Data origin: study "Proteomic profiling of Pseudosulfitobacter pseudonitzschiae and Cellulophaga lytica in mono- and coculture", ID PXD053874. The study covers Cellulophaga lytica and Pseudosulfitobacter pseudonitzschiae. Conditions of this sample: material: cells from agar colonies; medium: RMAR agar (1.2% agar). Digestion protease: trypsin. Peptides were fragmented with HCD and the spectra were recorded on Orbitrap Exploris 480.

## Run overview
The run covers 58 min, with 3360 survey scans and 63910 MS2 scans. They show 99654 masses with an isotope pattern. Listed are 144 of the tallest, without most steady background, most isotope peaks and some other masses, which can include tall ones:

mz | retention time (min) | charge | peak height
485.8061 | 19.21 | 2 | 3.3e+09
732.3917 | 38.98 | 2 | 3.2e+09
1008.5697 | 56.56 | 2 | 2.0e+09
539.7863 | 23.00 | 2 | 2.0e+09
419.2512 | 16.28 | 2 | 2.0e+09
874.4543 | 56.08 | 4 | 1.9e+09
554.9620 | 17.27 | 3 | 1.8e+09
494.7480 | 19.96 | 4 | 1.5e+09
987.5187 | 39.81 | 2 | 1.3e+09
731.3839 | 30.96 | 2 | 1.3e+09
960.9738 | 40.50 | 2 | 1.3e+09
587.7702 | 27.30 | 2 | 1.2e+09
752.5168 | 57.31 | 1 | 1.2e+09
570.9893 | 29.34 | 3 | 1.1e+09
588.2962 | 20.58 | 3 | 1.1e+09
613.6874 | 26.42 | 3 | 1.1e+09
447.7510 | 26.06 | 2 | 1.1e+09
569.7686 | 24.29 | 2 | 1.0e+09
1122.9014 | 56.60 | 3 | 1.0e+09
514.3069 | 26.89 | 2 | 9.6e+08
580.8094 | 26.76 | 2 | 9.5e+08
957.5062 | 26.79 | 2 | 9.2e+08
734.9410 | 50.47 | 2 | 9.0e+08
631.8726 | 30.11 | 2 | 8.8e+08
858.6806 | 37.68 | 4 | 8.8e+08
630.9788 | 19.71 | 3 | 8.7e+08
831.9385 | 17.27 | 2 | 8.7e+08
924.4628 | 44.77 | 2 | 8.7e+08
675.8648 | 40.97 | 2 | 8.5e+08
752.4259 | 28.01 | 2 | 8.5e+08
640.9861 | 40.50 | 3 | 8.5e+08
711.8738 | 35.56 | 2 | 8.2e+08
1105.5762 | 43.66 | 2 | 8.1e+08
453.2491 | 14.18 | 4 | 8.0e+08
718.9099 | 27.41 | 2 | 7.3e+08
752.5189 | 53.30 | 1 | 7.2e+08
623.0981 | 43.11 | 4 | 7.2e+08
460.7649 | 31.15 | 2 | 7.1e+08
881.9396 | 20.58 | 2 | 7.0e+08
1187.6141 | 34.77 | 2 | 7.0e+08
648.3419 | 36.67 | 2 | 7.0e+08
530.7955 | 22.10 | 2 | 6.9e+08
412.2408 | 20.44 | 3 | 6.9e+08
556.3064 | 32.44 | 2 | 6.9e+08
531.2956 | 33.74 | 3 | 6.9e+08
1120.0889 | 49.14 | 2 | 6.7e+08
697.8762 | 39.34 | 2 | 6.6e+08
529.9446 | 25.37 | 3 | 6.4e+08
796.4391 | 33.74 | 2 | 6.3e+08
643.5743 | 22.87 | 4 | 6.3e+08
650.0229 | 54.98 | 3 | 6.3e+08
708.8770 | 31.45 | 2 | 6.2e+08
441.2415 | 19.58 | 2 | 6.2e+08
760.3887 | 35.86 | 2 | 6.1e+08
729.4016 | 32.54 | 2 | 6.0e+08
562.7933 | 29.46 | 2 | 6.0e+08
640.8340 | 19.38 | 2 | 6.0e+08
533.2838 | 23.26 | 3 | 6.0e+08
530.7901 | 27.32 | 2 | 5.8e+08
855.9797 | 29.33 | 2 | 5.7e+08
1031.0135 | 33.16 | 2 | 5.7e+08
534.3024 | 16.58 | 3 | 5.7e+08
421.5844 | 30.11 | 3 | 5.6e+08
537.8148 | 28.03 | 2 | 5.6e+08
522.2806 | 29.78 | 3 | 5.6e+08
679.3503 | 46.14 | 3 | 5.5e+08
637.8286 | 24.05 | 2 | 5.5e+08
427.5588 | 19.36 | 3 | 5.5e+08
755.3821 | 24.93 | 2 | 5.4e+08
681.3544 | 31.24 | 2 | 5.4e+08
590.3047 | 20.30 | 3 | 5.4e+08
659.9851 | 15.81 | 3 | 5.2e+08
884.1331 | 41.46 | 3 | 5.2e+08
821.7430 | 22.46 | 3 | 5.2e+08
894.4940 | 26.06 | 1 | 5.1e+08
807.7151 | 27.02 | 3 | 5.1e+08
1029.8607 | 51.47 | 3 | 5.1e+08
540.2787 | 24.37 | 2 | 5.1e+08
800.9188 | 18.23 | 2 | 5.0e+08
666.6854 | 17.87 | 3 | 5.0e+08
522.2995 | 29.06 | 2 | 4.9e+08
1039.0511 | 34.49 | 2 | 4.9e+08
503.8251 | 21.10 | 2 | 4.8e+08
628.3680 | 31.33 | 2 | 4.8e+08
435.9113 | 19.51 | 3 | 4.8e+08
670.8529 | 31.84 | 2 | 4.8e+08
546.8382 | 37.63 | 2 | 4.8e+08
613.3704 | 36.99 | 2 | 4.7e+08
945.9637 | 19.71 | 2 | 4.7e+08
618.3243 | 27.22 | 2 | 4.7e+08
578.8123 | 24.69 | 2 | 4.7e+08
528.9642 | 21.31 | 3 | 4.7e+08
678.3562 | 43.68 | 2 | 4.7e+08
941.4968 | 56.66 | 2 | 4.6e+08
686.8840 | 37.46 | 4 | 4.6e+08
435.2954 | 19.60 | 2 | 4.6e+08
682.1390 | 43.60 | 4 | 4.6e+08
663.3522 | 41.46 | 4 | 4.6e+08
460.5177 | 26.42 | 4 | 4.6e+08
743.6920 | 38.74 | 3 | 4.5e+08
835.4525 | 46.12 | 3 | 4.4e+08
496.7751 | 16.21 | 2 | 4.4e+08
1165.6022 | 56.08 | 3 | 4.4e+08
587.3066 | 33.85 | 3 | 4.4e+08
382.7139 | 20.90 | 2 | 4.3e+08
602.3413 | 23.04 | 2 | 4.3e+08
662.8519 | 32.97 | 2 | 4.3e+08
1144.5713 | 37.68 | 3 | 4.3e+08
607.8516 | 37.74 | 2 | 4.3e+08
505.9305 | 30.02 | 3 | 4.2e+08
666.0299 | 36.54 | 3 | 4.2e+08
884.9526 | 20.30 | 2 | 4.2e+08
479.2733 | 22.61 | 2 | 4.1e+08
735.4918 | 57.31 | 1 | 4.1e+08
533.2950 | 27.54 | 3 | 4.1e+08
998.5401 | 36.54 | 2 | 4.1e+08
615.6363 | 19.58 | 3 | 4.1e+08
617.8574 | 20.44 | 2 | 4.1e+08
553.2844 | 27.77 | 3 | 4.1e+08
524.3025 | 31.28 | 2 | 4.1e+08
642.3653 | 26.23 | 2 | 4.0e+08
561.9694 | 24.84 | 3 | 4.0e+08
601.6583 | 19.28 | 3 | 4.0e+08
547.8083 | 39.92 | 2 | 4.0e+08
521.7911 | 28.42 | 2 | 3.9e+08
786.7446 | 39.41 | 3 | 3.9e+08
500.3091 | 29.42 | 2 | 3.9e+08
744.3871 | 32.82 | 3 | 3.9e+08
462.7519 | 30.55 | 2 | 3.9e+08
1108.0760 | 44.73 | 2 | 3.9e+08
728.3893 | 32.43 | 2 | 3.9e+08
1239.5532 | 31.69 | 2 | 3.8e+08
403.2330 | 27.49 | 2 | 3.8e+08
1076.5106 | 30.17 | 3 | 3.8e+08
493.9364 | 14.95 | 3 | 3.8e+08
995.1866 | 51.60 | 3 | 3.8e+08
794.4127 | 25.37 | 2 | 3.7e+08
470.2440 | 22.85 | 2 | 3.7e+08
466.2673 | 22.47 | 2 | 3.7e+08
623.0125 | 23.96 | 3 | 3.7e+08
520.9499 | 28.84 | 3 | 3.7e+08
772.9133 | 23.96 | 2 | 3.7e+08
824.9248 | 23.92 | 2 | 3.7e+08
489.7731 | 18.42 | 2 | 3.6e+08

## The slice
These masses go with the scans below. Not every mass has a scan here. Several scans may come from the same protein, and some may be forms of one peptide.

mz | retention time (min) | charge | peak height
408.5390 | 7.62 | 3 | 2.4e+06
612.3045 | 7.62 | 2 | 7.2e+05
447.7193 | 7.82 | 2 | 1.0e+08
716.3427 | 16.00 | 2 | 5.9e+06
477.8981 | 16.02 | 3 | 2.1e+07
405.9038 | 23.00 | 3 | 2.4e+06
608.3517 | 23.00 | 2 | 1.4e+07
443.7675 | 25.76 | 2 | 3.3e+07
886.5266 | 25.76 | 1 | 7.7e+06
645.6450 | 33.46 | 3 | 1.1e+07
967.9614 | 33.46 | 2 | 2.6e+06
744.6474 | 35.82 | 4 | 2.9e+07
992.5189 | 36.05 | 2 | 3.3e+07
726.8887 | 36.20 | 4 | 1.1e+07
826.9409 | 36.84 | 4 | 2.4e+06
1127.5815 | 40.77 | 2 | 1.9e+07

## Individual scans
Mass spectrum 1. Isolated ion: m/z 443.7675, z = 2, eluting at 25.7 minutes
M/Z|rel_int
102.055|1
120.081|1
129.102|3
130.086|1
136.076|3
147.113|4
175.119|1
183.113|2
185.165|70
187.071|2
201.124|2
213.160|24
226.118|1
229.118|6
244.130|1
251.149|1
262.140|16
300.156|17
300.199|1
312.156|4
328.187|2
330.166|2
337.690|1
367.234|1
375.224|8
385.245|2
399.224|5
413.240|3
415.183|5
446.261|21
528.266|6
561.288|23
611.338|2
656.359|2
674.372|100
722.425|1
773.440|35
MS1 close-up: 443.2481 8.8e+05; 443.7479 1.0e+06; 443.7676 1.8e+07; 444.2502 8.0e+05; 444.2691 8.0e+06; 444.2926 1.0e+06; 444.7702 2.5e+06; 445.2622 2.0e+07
Peak annotations: 129.10 (y1-18) | 130.09 (y1-17) | 147.11 (y1) | 185.17 (a2) | 187.07 (int DA) | 201.12 (int ID-28) | 213.16 (b2) | 229.12 (int ID) | 244.13 (y2-18) | 262.14 (y2) | 300.16 (int IDA) | 328.19 (int VID) | 337.69 (y6^2) | 375.22 (y3) | 399.22 (int VIDA) | 413.24 (int IDAL) | 415.18 (int DALD) | 446.26 (y4) | 561.29 (y5) | 656.36 (y6-18) | 674.37 (y6) | 773.44 (y7)
Possible peptides:
1. IVIDALDK 0.99
Protein: Citrate synthase (Celly_2176, F0RF22)

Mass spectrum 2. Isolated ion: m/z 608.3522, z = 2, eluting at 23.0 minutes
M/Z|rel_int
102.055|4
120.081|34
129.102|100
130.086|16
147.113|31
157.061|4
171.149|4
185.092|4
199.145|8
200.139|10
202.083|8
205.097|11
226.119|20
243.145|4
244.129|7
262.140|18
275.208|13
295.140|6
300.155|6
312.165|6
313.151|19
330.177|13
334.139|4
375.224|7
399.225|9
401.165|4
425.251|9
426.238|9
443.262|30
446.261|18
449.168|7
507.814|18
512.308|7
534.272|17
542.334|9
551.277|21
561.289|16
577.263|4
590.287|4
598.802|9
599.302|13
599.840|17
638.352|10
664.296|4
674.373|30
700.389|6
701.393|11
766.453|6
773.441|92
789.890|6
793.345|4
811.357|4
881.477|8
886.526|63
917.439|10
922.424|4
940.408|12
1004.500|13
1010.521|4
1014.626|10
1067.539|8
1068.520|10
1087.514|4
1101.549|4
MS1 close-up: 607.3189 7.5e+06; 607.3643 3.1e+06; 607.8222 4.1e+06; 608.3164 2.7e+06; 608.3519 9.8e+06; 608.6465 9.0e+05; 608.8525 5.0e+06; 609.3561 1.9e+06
Relative to scan 1, the neutral mass is about 329.17 Da heavier. Shared peaks include that scan's y1, y2, y3, y4, y5, y6 and y7. Moved by the same mass: that scan's b2 to 542.33 (b5 here).
Peak annotations: 129.10 (y1-18) | 130.09 (y1-17) | 147.11 (y1) | 202.08 (b2) | 243.15 (int NK) | 244.13 (y2-18) | 262.14 (y2) | 300.16 (int IDA) | 312.17 (b3-18) | 313.15 (b3-17) | 330.18 (b3) | 375.22 (y3) | 399.23 (int VIDA) | 425.25 (b4-18) | 426.24 (b4-17) | 443.26 (b4) | 446.26 (y4) | 507.81 (y9^2) | 542.33 (b5) | 561.29 (y5) | 599.84 (parent-17^2) | 674.37 (y6) | 773.44 (y7) | 886.53 (y8) | 1014.63 (y9)
Possible peptides:
1. SNKIVIDALDK 0.99
Protein: Citrate synthase (Celly_2176, F0RF22)

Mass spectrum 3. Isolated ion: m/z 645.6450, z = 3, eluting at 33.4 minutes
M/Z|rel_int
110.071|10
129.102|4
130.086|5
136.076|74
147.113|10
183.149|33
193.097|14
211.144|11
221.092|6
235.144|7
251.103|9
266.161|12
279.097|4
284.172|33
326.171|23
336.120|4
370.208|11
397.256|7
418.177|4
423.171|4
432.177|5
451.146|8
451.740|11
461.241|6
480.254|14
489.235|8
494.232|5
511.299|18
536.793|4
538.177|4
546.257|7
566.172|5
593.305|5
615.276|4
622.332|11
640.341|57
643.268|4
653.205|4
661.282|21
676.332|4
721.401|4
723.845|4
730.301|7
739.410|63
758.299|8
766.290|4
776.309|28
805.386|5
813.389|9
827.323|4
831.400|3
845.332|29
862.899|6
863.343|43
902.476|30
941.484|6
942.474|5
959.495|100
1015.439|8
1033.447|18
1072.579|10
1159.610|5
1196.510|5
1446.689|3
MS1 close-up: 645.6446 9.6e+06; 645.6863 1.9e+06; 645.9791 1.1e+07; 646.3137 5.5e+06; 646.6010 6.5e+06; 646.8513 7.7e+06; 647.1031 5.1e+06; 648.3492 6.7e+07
Peak annotations: 110.07 (H immonium) | 129.10 (y1-18) | 130.09 (y1-17) | 136.08 (Y immonium) | 147.11 (y1) | 183.15 (a2) | 193.10 (int YG-28) | 211.14 (b2) | 221.09 (int YG) | 251.10 (int DY-28) | 266.16 (y2-18) | 279.10 (int DY) | 284.17 (y2) | 326.17 (b3) | 336.12 (int DYG) | 370.21 (y6^2) | 397.26 (y3) | 451.15 (int DYGD) | 451.74 (y7^2) | 461.24 (a4) | 480.25 (y8^2) | 489.24 (b4) | 511.30 (y4) | 536.79 (y9^2) | 546.26 (b5) | 622.33 (y5-18) | 640.34 (y5) | 643.27 (b6-18) | 661.28 (b6) | 721.40 (y6-18) | 723.85 (y13^2) | 739.41 (y6) | 758.30 (b7-18) | 776.31 (b7) | 805.39 (y14^2) | 845.33 (b8-18) | 862.90 (y15^2) | 863.34 (b8) | 902.48 (y7) | 941.48 (y8-18) | 942.47 (y8-17) | 959.50 (y8) | 1015.44 (b10-18) | 1033.45 (b10) | 1072.58 (y9) | 1159.61 (y10) | 1196.51 (b11) | 1446.69 (y13)
Possible peptides:
1. PLDYGDDSLGYVENIHK 0.99
Protein: Citrate synthase (Celly_2176, F0RF22)

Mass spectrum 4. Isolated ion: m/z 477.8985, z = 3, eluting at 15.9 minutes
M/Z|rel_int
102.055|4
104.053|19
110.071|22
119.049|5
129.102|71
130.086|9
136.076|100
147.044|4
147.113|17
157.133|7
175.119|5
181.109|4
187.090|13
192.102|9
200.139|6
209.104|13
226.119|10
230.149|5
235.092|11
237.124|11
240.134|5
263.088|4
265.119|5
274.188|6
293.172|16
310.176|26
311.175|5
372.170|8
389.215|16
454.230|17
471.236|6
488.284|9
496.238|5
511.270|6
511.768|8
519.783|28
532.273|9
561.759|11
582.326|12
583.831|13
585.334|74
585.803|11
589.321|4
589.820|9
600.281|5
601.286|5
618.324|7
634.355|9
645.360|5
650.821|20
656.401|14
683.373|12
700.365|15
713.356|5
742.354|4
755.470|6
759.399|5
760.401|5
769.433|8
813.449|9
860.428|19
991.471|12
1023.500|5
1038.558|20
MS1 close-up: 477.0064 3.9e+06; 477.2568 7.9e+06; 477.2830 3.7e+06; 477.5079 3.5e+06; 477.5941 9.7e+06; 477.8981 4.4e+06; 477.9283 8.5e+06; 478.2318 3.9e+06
Peak annotations: 102.06 (E immonium) | 104.05 (M immonium) | 129.10 (y1-18) | 130.09 (y1-17) | 136.08 (Y immonium) | 147.11 (y1) | 235.09 (a2) | 263.09 (b2) | 310.18 (y2) | 511.77 (y8^2) | 561.76 (b9^2) | 650.82 (y10^2) | 860.43 (b7-18)
Possible peptides:
1. MMFKRPSEDYK 0.99
Protein: Citrate synthase (Celly_2176, F0RF22)
Another precursor seems to contribute: HAYVEKPLAHNIEEVR, 4+, precursor 477.01. Ions: 175.12 (y1) | 209.10 (b2) | 274.19 (y2) | 372.17 (b3) | 471.24 (b4) | 532.27 (y4) | 600.28 (b5) | 645.36 (y5) | 759.40 (y6)

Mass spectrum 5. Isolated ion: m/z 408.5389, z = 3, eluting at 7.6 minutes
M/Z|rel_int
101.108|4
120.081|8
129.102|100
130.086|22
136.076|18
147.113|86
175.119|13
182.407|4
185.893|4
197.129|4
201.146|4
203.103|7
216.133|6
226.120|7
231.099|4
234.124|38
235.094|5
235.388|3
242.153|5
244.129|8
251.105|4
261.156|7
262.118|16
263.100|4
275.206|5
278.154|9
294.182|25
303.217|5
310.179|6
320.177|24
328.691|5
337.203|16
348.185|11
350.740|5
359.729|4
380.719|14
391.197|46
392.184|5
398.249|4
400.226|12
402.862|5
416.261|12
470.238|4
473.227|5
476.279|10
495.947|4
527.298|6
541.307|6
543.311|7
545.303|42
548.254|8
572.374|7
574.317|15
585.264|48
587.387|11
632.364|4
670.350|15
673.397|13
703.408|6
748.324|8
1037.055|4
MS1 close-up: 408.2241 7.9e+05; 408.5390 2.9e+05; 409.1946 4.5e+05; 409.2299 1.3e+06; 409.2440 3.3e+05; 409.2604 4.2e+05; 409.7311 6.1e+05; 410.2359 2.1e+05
Peak annotations: 101.11 (K immonium) | 129.10 (y1-18) | 130.09 (y1-17) | 136.08 (Y immonium) | 147.11 (y1) | 244.13 (y2-17) | 261.16 (y2) | 320.18 (y5^2) | 348.19 (y3) | 402.86 (parent-17^3) | 470.24 (b4) | 473.23 (b8-18^2) | 476.28 (y4) | 585.26 (b5) | 748.32 (b6)
Possible peptides:
1. RPSEDYKSNK 0.95
Protein: Citrate synthase (Celly_2176, F0RF22)

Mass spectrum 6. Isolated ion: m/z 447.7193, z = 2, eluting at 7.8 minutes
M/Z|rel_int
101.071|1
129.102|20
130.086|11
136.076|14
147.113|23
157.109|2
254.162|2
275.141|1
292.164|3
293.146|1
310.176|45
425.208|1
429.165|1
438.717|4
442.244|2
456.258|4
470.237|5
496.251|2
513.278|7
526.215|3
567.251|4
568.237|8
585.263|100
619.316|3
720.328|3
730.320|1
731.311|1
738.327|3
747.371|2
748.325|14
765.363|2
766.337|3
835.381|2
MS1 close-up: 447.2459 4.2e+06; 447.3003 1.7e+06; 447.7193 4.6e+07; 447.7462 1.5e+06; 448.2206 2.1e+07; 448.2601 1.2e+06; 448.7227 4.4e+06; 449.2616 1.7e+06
Relative to scan 5, this peptide measures about 329.17 Da lighter. Recurring here: that scan's b4, b5, b6 and y1.
Peak annotations: 129.10 (y1-18) | 130.09 (y1-17) | 136.08 (Y immonium) | 147.11 (y1) | 254.16 (b2) | 292.16 (y2-18) | 293.15 (y2-17) | 310.18 (y2) | 425.21 (y3) | 429.17 (int PSED) | 438.72 (parent-18^2) | 442.24 (a4) | 470.24 (b4) | 567.25 (b5-18) | 568.24 (b5-17) | 585.26 (b5) | 720.33 (y6-18) | 730.32 (b6-18) | 738.33 (y6) | 748.33 (b6)
Possible peptides:
1. RPSEDYK 0.99
Protein: Citrate synthase (Celly_2176, F0RF22)

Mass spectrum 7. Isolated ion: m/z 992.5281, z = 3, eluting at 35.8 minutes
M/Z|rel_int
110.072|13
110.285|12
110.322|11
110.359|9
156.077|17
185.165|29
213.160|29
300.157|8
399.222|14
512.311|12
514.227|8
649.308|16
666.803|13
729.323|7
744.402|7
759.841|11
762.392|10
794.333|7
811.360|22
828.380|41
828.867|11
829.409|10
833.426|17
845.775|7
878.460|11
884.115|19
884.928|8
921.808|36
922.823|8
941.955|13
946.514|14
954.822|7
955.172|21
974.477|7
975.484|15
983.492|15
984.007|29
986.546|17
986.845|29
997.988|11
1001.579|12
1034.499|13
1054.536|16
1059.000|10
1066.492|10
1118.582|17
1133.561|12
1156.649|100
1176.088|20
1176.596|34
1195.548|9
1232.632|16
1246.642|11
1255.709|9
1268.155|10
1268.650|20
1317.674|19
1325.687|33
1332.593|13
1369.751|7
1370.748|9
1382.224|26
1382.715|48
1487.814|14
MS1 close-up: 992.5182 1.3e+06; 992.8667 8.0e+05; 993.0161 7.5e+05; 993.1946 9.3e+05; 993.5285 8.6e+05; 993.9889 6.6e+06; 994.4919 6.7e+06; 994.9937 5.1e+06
Peak annotations: 110.07 (H immonium) | 185.17 (a2) | 213.16 (b2) | 300.16 (int IDA) | 399.22 (int VIDA) | 512.31 (b5) | 666.80 (y11^2) | 759.84 (y13^2) | 884.12 (y23^3) | 921.81 (y24^3) | 986.85 (parent-17^3) | 997.99 (y17^2) | 1054.54 (y18^2) | 1066.49 (y9) | 1118.58 (y19^2) | 1176.09 (y20^2) | 1176.60 (y20^2+i) | 1195.55 (y10) | 1232.63 (y21^2) | 1268.16 (y22^2) | 1268.65 (y22^2+i) | 1325.69 (y23^2) | 1332.59 (y11) | 1382.22 (y24^2) | 1382.72 (y24^2+i)
Possible peptides:
1. IVIDALDKLLILHADHEQNC[+71.0371]STSTVR 0.90
Protein: Citrate synthase (Celly_2176, F0RF22)
Another precursor seems to contribute: DLGNNTNVPILALHNLEH, 2+, precursor 992.52. Ions: 156.08 (y1) | 514.23 (b5) | 649.31 (y5) | 762.39 (y6) | 828.38 (b8) | 833.43 (y7) | 946.51 (y8) | 1156.65 (y10) | 1255.71 (y11)

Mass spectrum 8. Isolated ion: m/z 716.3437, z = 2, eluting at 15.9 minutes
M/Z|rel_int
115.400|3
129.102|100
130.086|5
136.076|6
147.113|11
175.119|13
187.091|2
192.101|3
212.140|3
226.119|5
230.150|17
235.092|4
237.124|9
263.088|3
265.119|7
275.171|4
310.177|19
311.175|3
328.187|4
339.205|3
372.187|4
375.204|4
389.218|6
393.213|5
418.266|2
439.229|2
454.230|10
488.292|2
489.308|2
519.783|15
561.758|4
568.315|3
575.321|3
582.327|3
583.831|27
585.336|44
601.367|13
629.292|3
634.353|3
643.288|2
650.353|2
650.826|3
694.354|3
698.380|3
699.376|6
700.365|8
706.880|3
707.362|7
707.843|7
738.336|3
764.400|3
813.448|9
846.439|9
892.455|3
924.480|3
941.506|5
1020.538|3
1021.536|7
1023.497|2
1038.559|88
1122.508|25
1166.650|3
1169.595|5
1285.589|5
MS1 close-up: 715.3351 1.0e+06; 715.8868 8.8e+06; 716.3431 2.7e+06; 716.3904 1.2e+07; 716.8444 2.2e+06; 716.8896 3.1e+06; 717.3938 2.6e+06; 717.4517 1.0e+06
The same neutral mass as scan 4, at another charge and at about the same time. Shared peaks include scan 4's b2, b9^2, y1, y2 and y10^2.
Peak annotations: 129.10 (y1-18) | 130.09 (y1-17) | 136.08 (Y immonium) | 147.11 (y1) | 235.09 (a2) | 263.09 (b2) | 310.18 (y2) | 561.76 (b9^2) | 643.29 (b10^2) | 650.83 (y10^2) | 694.35 (b5) | 738.34 (y6) | 1122.51 (b9) | 1169.60 (y9)
Possible peptides:
1. MMFKRPSEDYK 0.99
Protein: Citrate synthase (Celly_2176, F0RF22)
Another precursor seems to contribute: YTKPQLDPVNGAK, 2+, precursor 715.89. Ions: 265.12 (b2) | 275.17 (y3) | 393.21 (b3) | 585.34 (y6) | 700.37 (y7) | 813.45 (y8) | 846.44 (b7) | 941.51 (y9) | 1038.56 (y10) | 1166.65 (y11)

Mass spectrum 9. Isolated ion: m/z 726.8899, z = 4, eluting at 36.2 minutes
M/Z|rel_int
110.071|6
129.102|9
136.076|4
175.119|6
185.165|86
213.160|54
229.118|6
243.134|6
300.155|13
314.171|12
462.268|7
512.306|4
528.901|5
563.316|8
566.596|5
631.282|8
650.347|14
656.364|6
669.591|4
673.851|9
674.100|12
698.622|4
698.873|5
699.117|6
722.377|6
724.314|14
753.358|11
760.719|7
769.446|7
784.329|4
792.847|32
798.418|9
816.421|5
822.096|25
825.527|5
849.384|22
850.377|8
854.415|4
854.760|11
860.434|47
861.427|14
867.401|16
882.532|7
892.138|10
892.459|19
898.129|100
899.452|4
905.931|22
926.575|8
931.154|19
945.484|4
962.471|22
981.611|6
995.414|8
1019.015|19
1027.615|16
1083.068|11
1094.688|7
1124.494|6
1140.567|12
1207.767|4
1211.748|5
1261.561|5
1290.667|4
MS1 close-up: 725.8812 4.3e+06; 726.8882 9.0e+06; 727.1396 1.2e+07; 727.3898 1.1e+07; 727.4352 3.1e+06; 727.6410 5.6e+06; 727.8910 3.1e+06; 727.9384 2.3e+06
Compared with scan 7, the neutral mass is about 71.03 Da lighter. Shared peaks include that scan's b2 and b5. Moved by the same mass, divided by the ion's charge: that scan's y10 to 1124.49, y11 to 1261.56, y11^2 to 631.28, y13^2 to 724.31, y17^2 to 962.47.
Peak annotations: 110.07 (H immonium) | 175.12 (y1) | 185.17 (a2) | 213.16 (b2) | 229.12 (int ID) | 300.16 (int IDA) | 462.27 (y4) | 512.31 (b5) | 528.90 (y14^3) | 563.32 (y5) | 566.60 (y15^3) | 631.28 (y11^2) | 650.35 (y6) | 673.85 (y24^4) | 674.10 (y24^4+i) | 698.62 (y25^4) | 698.87 (y25^4+i) | 722.38 (y19^3) | 724.31 (y13^2) | 753.36 (y7) | 760.72 (y20^3) | 784.33 (y14-17^2) | 792.85 (y14^2) | 798.42 (y21^3) | 822.10 (y22^3) | 849.38 (y15^2) | 850.38 (y8-17) | 860.43 (y23^3) | 867.40 (y8) | 898.13 (y24^3) | 905.93 (y16^2) | 931.15 (y25^3) | 962.47 (y17^2) | 1019.02 (y18^2) | 1083.07 (y19^2) | 1094.69 (b10) | 1124.49 (y10) | 1140.57 (y20^2) | 1207.77 (b11) | 1261.56 (y11)
Possible peptides:
1. IVIDALDKLLILHADHEQNCSTSTVR 0.90
Protein: Citrate synthase (Celly_2176, F0RF22)

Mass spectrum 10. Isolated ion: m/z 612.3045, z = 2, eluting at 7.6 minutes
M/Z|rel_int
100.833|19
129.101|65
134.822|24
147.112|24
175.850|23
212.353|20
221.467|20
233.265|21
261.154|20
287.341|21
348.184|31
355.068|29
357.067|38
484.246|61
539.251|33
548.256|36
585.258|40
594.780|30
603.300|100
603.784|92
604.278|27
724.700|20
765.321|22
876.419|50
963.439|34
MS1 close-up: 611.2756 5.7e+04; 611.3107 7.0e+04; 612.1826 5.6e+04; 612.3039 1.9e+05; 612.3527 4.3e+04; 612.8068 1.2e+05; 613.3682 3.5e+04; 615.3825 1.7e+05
Same neutral mass as scan 5, at another charge and at about the same time. Recurring here: scan 5's b5, y1, y2 and y3.
Peak annotations: 129.10 (y1-18) | 147.11 (y1) | 261.15 (y2) | 348.18 (y3) | 539.25 (b9^2) | 585.26 (b5) | 603.30 (parent-18^2) | 603.78 (parent-17^2) | 876.42 (b7) | 963.44 (b8)
Possible peptides:
1. RPSEDYKSNK 0.70
2. something else 0.30
Protein: Citrate synthase (Celly_2176, F0RF22), if the peptide is right

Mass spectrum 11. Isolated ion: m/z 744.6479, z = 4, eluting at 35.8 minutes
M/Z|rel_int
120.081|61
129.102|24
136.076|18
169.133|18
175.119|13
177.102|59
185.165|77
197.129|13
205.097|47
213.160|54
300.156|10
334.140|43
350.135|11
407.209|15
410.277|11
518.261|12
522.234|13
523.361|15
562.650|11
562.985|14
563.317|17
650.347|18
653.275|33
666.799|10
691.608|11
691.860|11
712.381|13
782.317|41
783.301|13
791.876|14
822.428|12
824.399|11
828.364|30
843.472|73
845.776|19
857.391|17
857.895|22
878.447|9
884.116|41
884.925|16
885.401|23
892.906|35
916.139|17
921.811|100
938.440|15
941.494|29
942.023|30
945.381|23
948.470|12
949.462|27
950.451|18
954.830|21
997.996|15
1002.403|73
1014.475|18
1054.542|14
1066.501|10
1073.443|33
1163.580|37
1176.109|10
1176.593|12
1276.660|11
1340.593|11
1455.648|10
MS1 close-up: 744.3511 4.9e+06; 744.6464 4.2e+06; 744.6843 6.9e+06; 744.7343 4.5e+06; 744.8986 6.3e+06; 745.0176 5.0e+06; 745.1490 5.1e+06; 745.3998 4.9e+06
Same neutral mass as scan 7, in a different charge state and at about the same time. Shared peaks include scan 7's b2, y9, y11^2, y17^2, y18^2, y20^2, y23^3 and y24^3.
Peak annotations: 175.12 (y1) | 185.17 (a2) | 213.16 (b2) | 300.16 (int IDA) | 563.32 (y5) | 650.35 (y6) | 666.80 (y11^2) | 691.61 (y24^4) | 691.86 (y24^4+i) | 824.40 (y7) | 828.36 (y14^2) | 845.78 (y22^3) | 884.12 (y23^3) | 921.81 (y24^3) | 938.44 (y8) | 954.83 (y25^3) | 998.00 (y17^2) | 1054.54 (y18^2) | 1066.50 (y9) | 1176.11 (y20^2)
Possible peptides:
1. IVIDALDKLLILHADHEQNC[+71.0371]STSTVR 0.90
Protein: Citrate synthase (Celly_2176, F0RF22)
Another precursor seems to contribute: GFEIAMKNGPLAGYEMDTMR, 3+, precursor 744.35. Ions: 205.10 (b2) | 334.14 (b3) | 407.21 (y3) | 518.26 (b5) | 522.23 (y4) | 653.28 (y5) | 782.32 (y6) | 945.38 (y7) | 948.47 (b9) | 1002.40 (y8) | 1073.44 (y9) | 1340.59 (y12)

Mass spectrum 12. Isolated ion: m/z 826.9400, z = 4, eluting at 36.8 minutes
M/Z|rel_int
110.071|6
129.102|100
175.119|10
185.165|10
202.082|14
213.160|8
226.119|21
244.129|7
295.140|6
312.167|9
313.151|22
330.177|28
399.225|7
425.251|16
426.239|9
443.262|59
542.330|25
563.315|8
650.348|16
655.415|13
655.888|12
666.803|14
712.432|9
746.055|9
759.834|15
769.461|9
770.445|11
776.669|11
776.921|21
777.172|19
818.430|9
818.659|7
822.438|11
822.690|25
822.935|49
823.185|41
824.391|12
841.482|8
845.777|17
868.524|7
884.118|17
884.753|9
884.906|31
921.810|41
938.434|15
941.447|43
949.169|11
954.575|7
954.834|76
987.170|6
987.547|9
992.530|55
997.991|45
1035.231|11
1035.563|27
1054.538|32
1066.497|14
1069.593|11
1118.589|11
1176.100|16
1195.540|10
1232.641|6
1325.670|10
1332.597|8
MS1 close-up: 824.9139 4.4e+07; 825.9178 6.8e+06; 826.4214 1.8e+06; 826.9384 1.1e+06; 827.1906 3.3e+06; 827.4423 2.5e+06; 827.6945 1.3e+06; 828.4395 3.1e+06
Relative to scan 11, this peptide measures about 329.17 Da heavier. The peaks in common include that scan's y11^2, y17^2, y18^2, y20^2, y22^3, y23^3, y24^3 and y25^3. Shifted by that mass: scan 11's b2 to 542.33 (b5 here).
Peak annotations: 110.07 (H immonium) | 175.12 (y1) | 185.17 (int IV-28) | 202.08 (b2) | 213.16 (int IV) | 244.13 (int DK) | 312.17 (b3-18) | 313.15 (b3-17) | 330.18 (b3) | 399.23 (int VIDA) | 425.25 (b4-18) | 426.24 (b4-17) | 443.26 (b4) | 542.33 (b5) | 563.32 (y5) | 650.35 (y6) | 655.42 (b6) | 655.89 (b12^2) | 666.80 (y11^2) | 712.43 (b13^2) | 746.06 (y19^3) | 759.83 (y13^2) | 770.45 (b7) | 776.67 (y27^4) | 776.92 (y27^4+i) | 777.17 (y27^4+2i) | 822.44 (parent-18^4) | 822.69 (parent-17^4) | 822.94 (parent-17^4+i) | 823.19 (parent-17^4+2i) | 824.39 (y7) | 841.48 (b8) | 845.78 (y22^3) | 884.12 (y23^3) | 884.91 (y15^2) | 921.81 (y24^3) | 938.43 (y8) | 941.45 (y16^2) | 954.83 (y25^3) | 992.53 (y26^3) | 997.99 (y17^2) | 1035.23 (y27^3) | 1035.56 (y27^3+i) | 1054.54 (y18^2) | 1066.50 (y9) | 1069.59 (b10) | 1118.59 (y19^2) | 1176.10 (y20^2) | 1195.54 (y10) | 1232.64 (y21^2) | 1325.67 (y23^2) | 1332.60 (y11)
Possible peptides:
1. SNKIVIDALDKLLILHADHEQNC[+71.0371]STSTVR 0.90
Protein: Citrate synthase (Celly_2176, F0RF22)

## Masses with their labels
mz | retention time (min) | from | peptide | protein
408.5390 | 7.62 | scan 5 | RPSEDYKSNK | Citrate synthase (F0RF22)
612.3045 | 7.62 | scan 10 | RPSEDYKSNK (uncertain) | Citrate synthase (F0RF22), if the peptide is right
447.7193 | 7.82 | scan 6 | RPSEDYK | Citrate synthase (F0RF22)
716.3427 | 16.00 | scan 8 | MMFKRPSEDYK | Citrate synthase (F0RF22)
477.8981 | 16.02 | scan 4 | MMFKRPSEDYK | Citrate synthase (F0RF22)
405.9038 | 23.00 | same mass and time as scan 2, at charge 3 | SNKIVIDALDK | Citrate synthase (F0RF22)
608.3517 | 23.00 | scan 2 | SNKIVIDALDK | Citrate synthase (F0RF22)
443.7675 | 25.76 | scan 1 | IVIDALDK | Citrate synthase (F0RF22)
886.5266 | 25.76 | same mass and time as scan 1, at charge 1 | IVIDALDK | Citrate synthase (F0RF22)
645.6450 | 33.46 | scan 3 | PLDYGDDSLGYVENIHK | Citrate synthase (F0RF22)
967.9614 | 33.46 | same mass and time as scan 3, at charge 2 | PLDYGDDSLGYVENIHK | Citrate synthase (F0RF22)
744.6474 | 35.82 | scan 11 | IVIDALDKLLILHADHEQNC[+71.0371]STSTVR | Citrate synthase (F0RF22)
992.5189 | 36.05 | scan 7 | IVIDALDKLLILHADHEQNC[+71.0371]STSTVR | Citrate synthase (F0RF22)
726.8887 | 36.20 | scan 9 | IVIDALDKLLILHADHEQNCSTSTVR | Citrate synthase (F0RF22)
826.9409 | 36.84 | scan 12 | SNKIVIDALDKLLILHADHEQNC[+71.0371]STSTVR | Citrate synthase (F0RF22)
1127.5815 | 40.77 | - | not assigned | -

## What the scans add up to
- Scans 1, 2, 3, 4, 5, 6, 7, 8, 9, 11 and 12: 8 peptides of Citrate synthase (Celly_2176, F0RF22). These scans cover residues 183-239 of its 427 residues. Scan 10 may belong here too.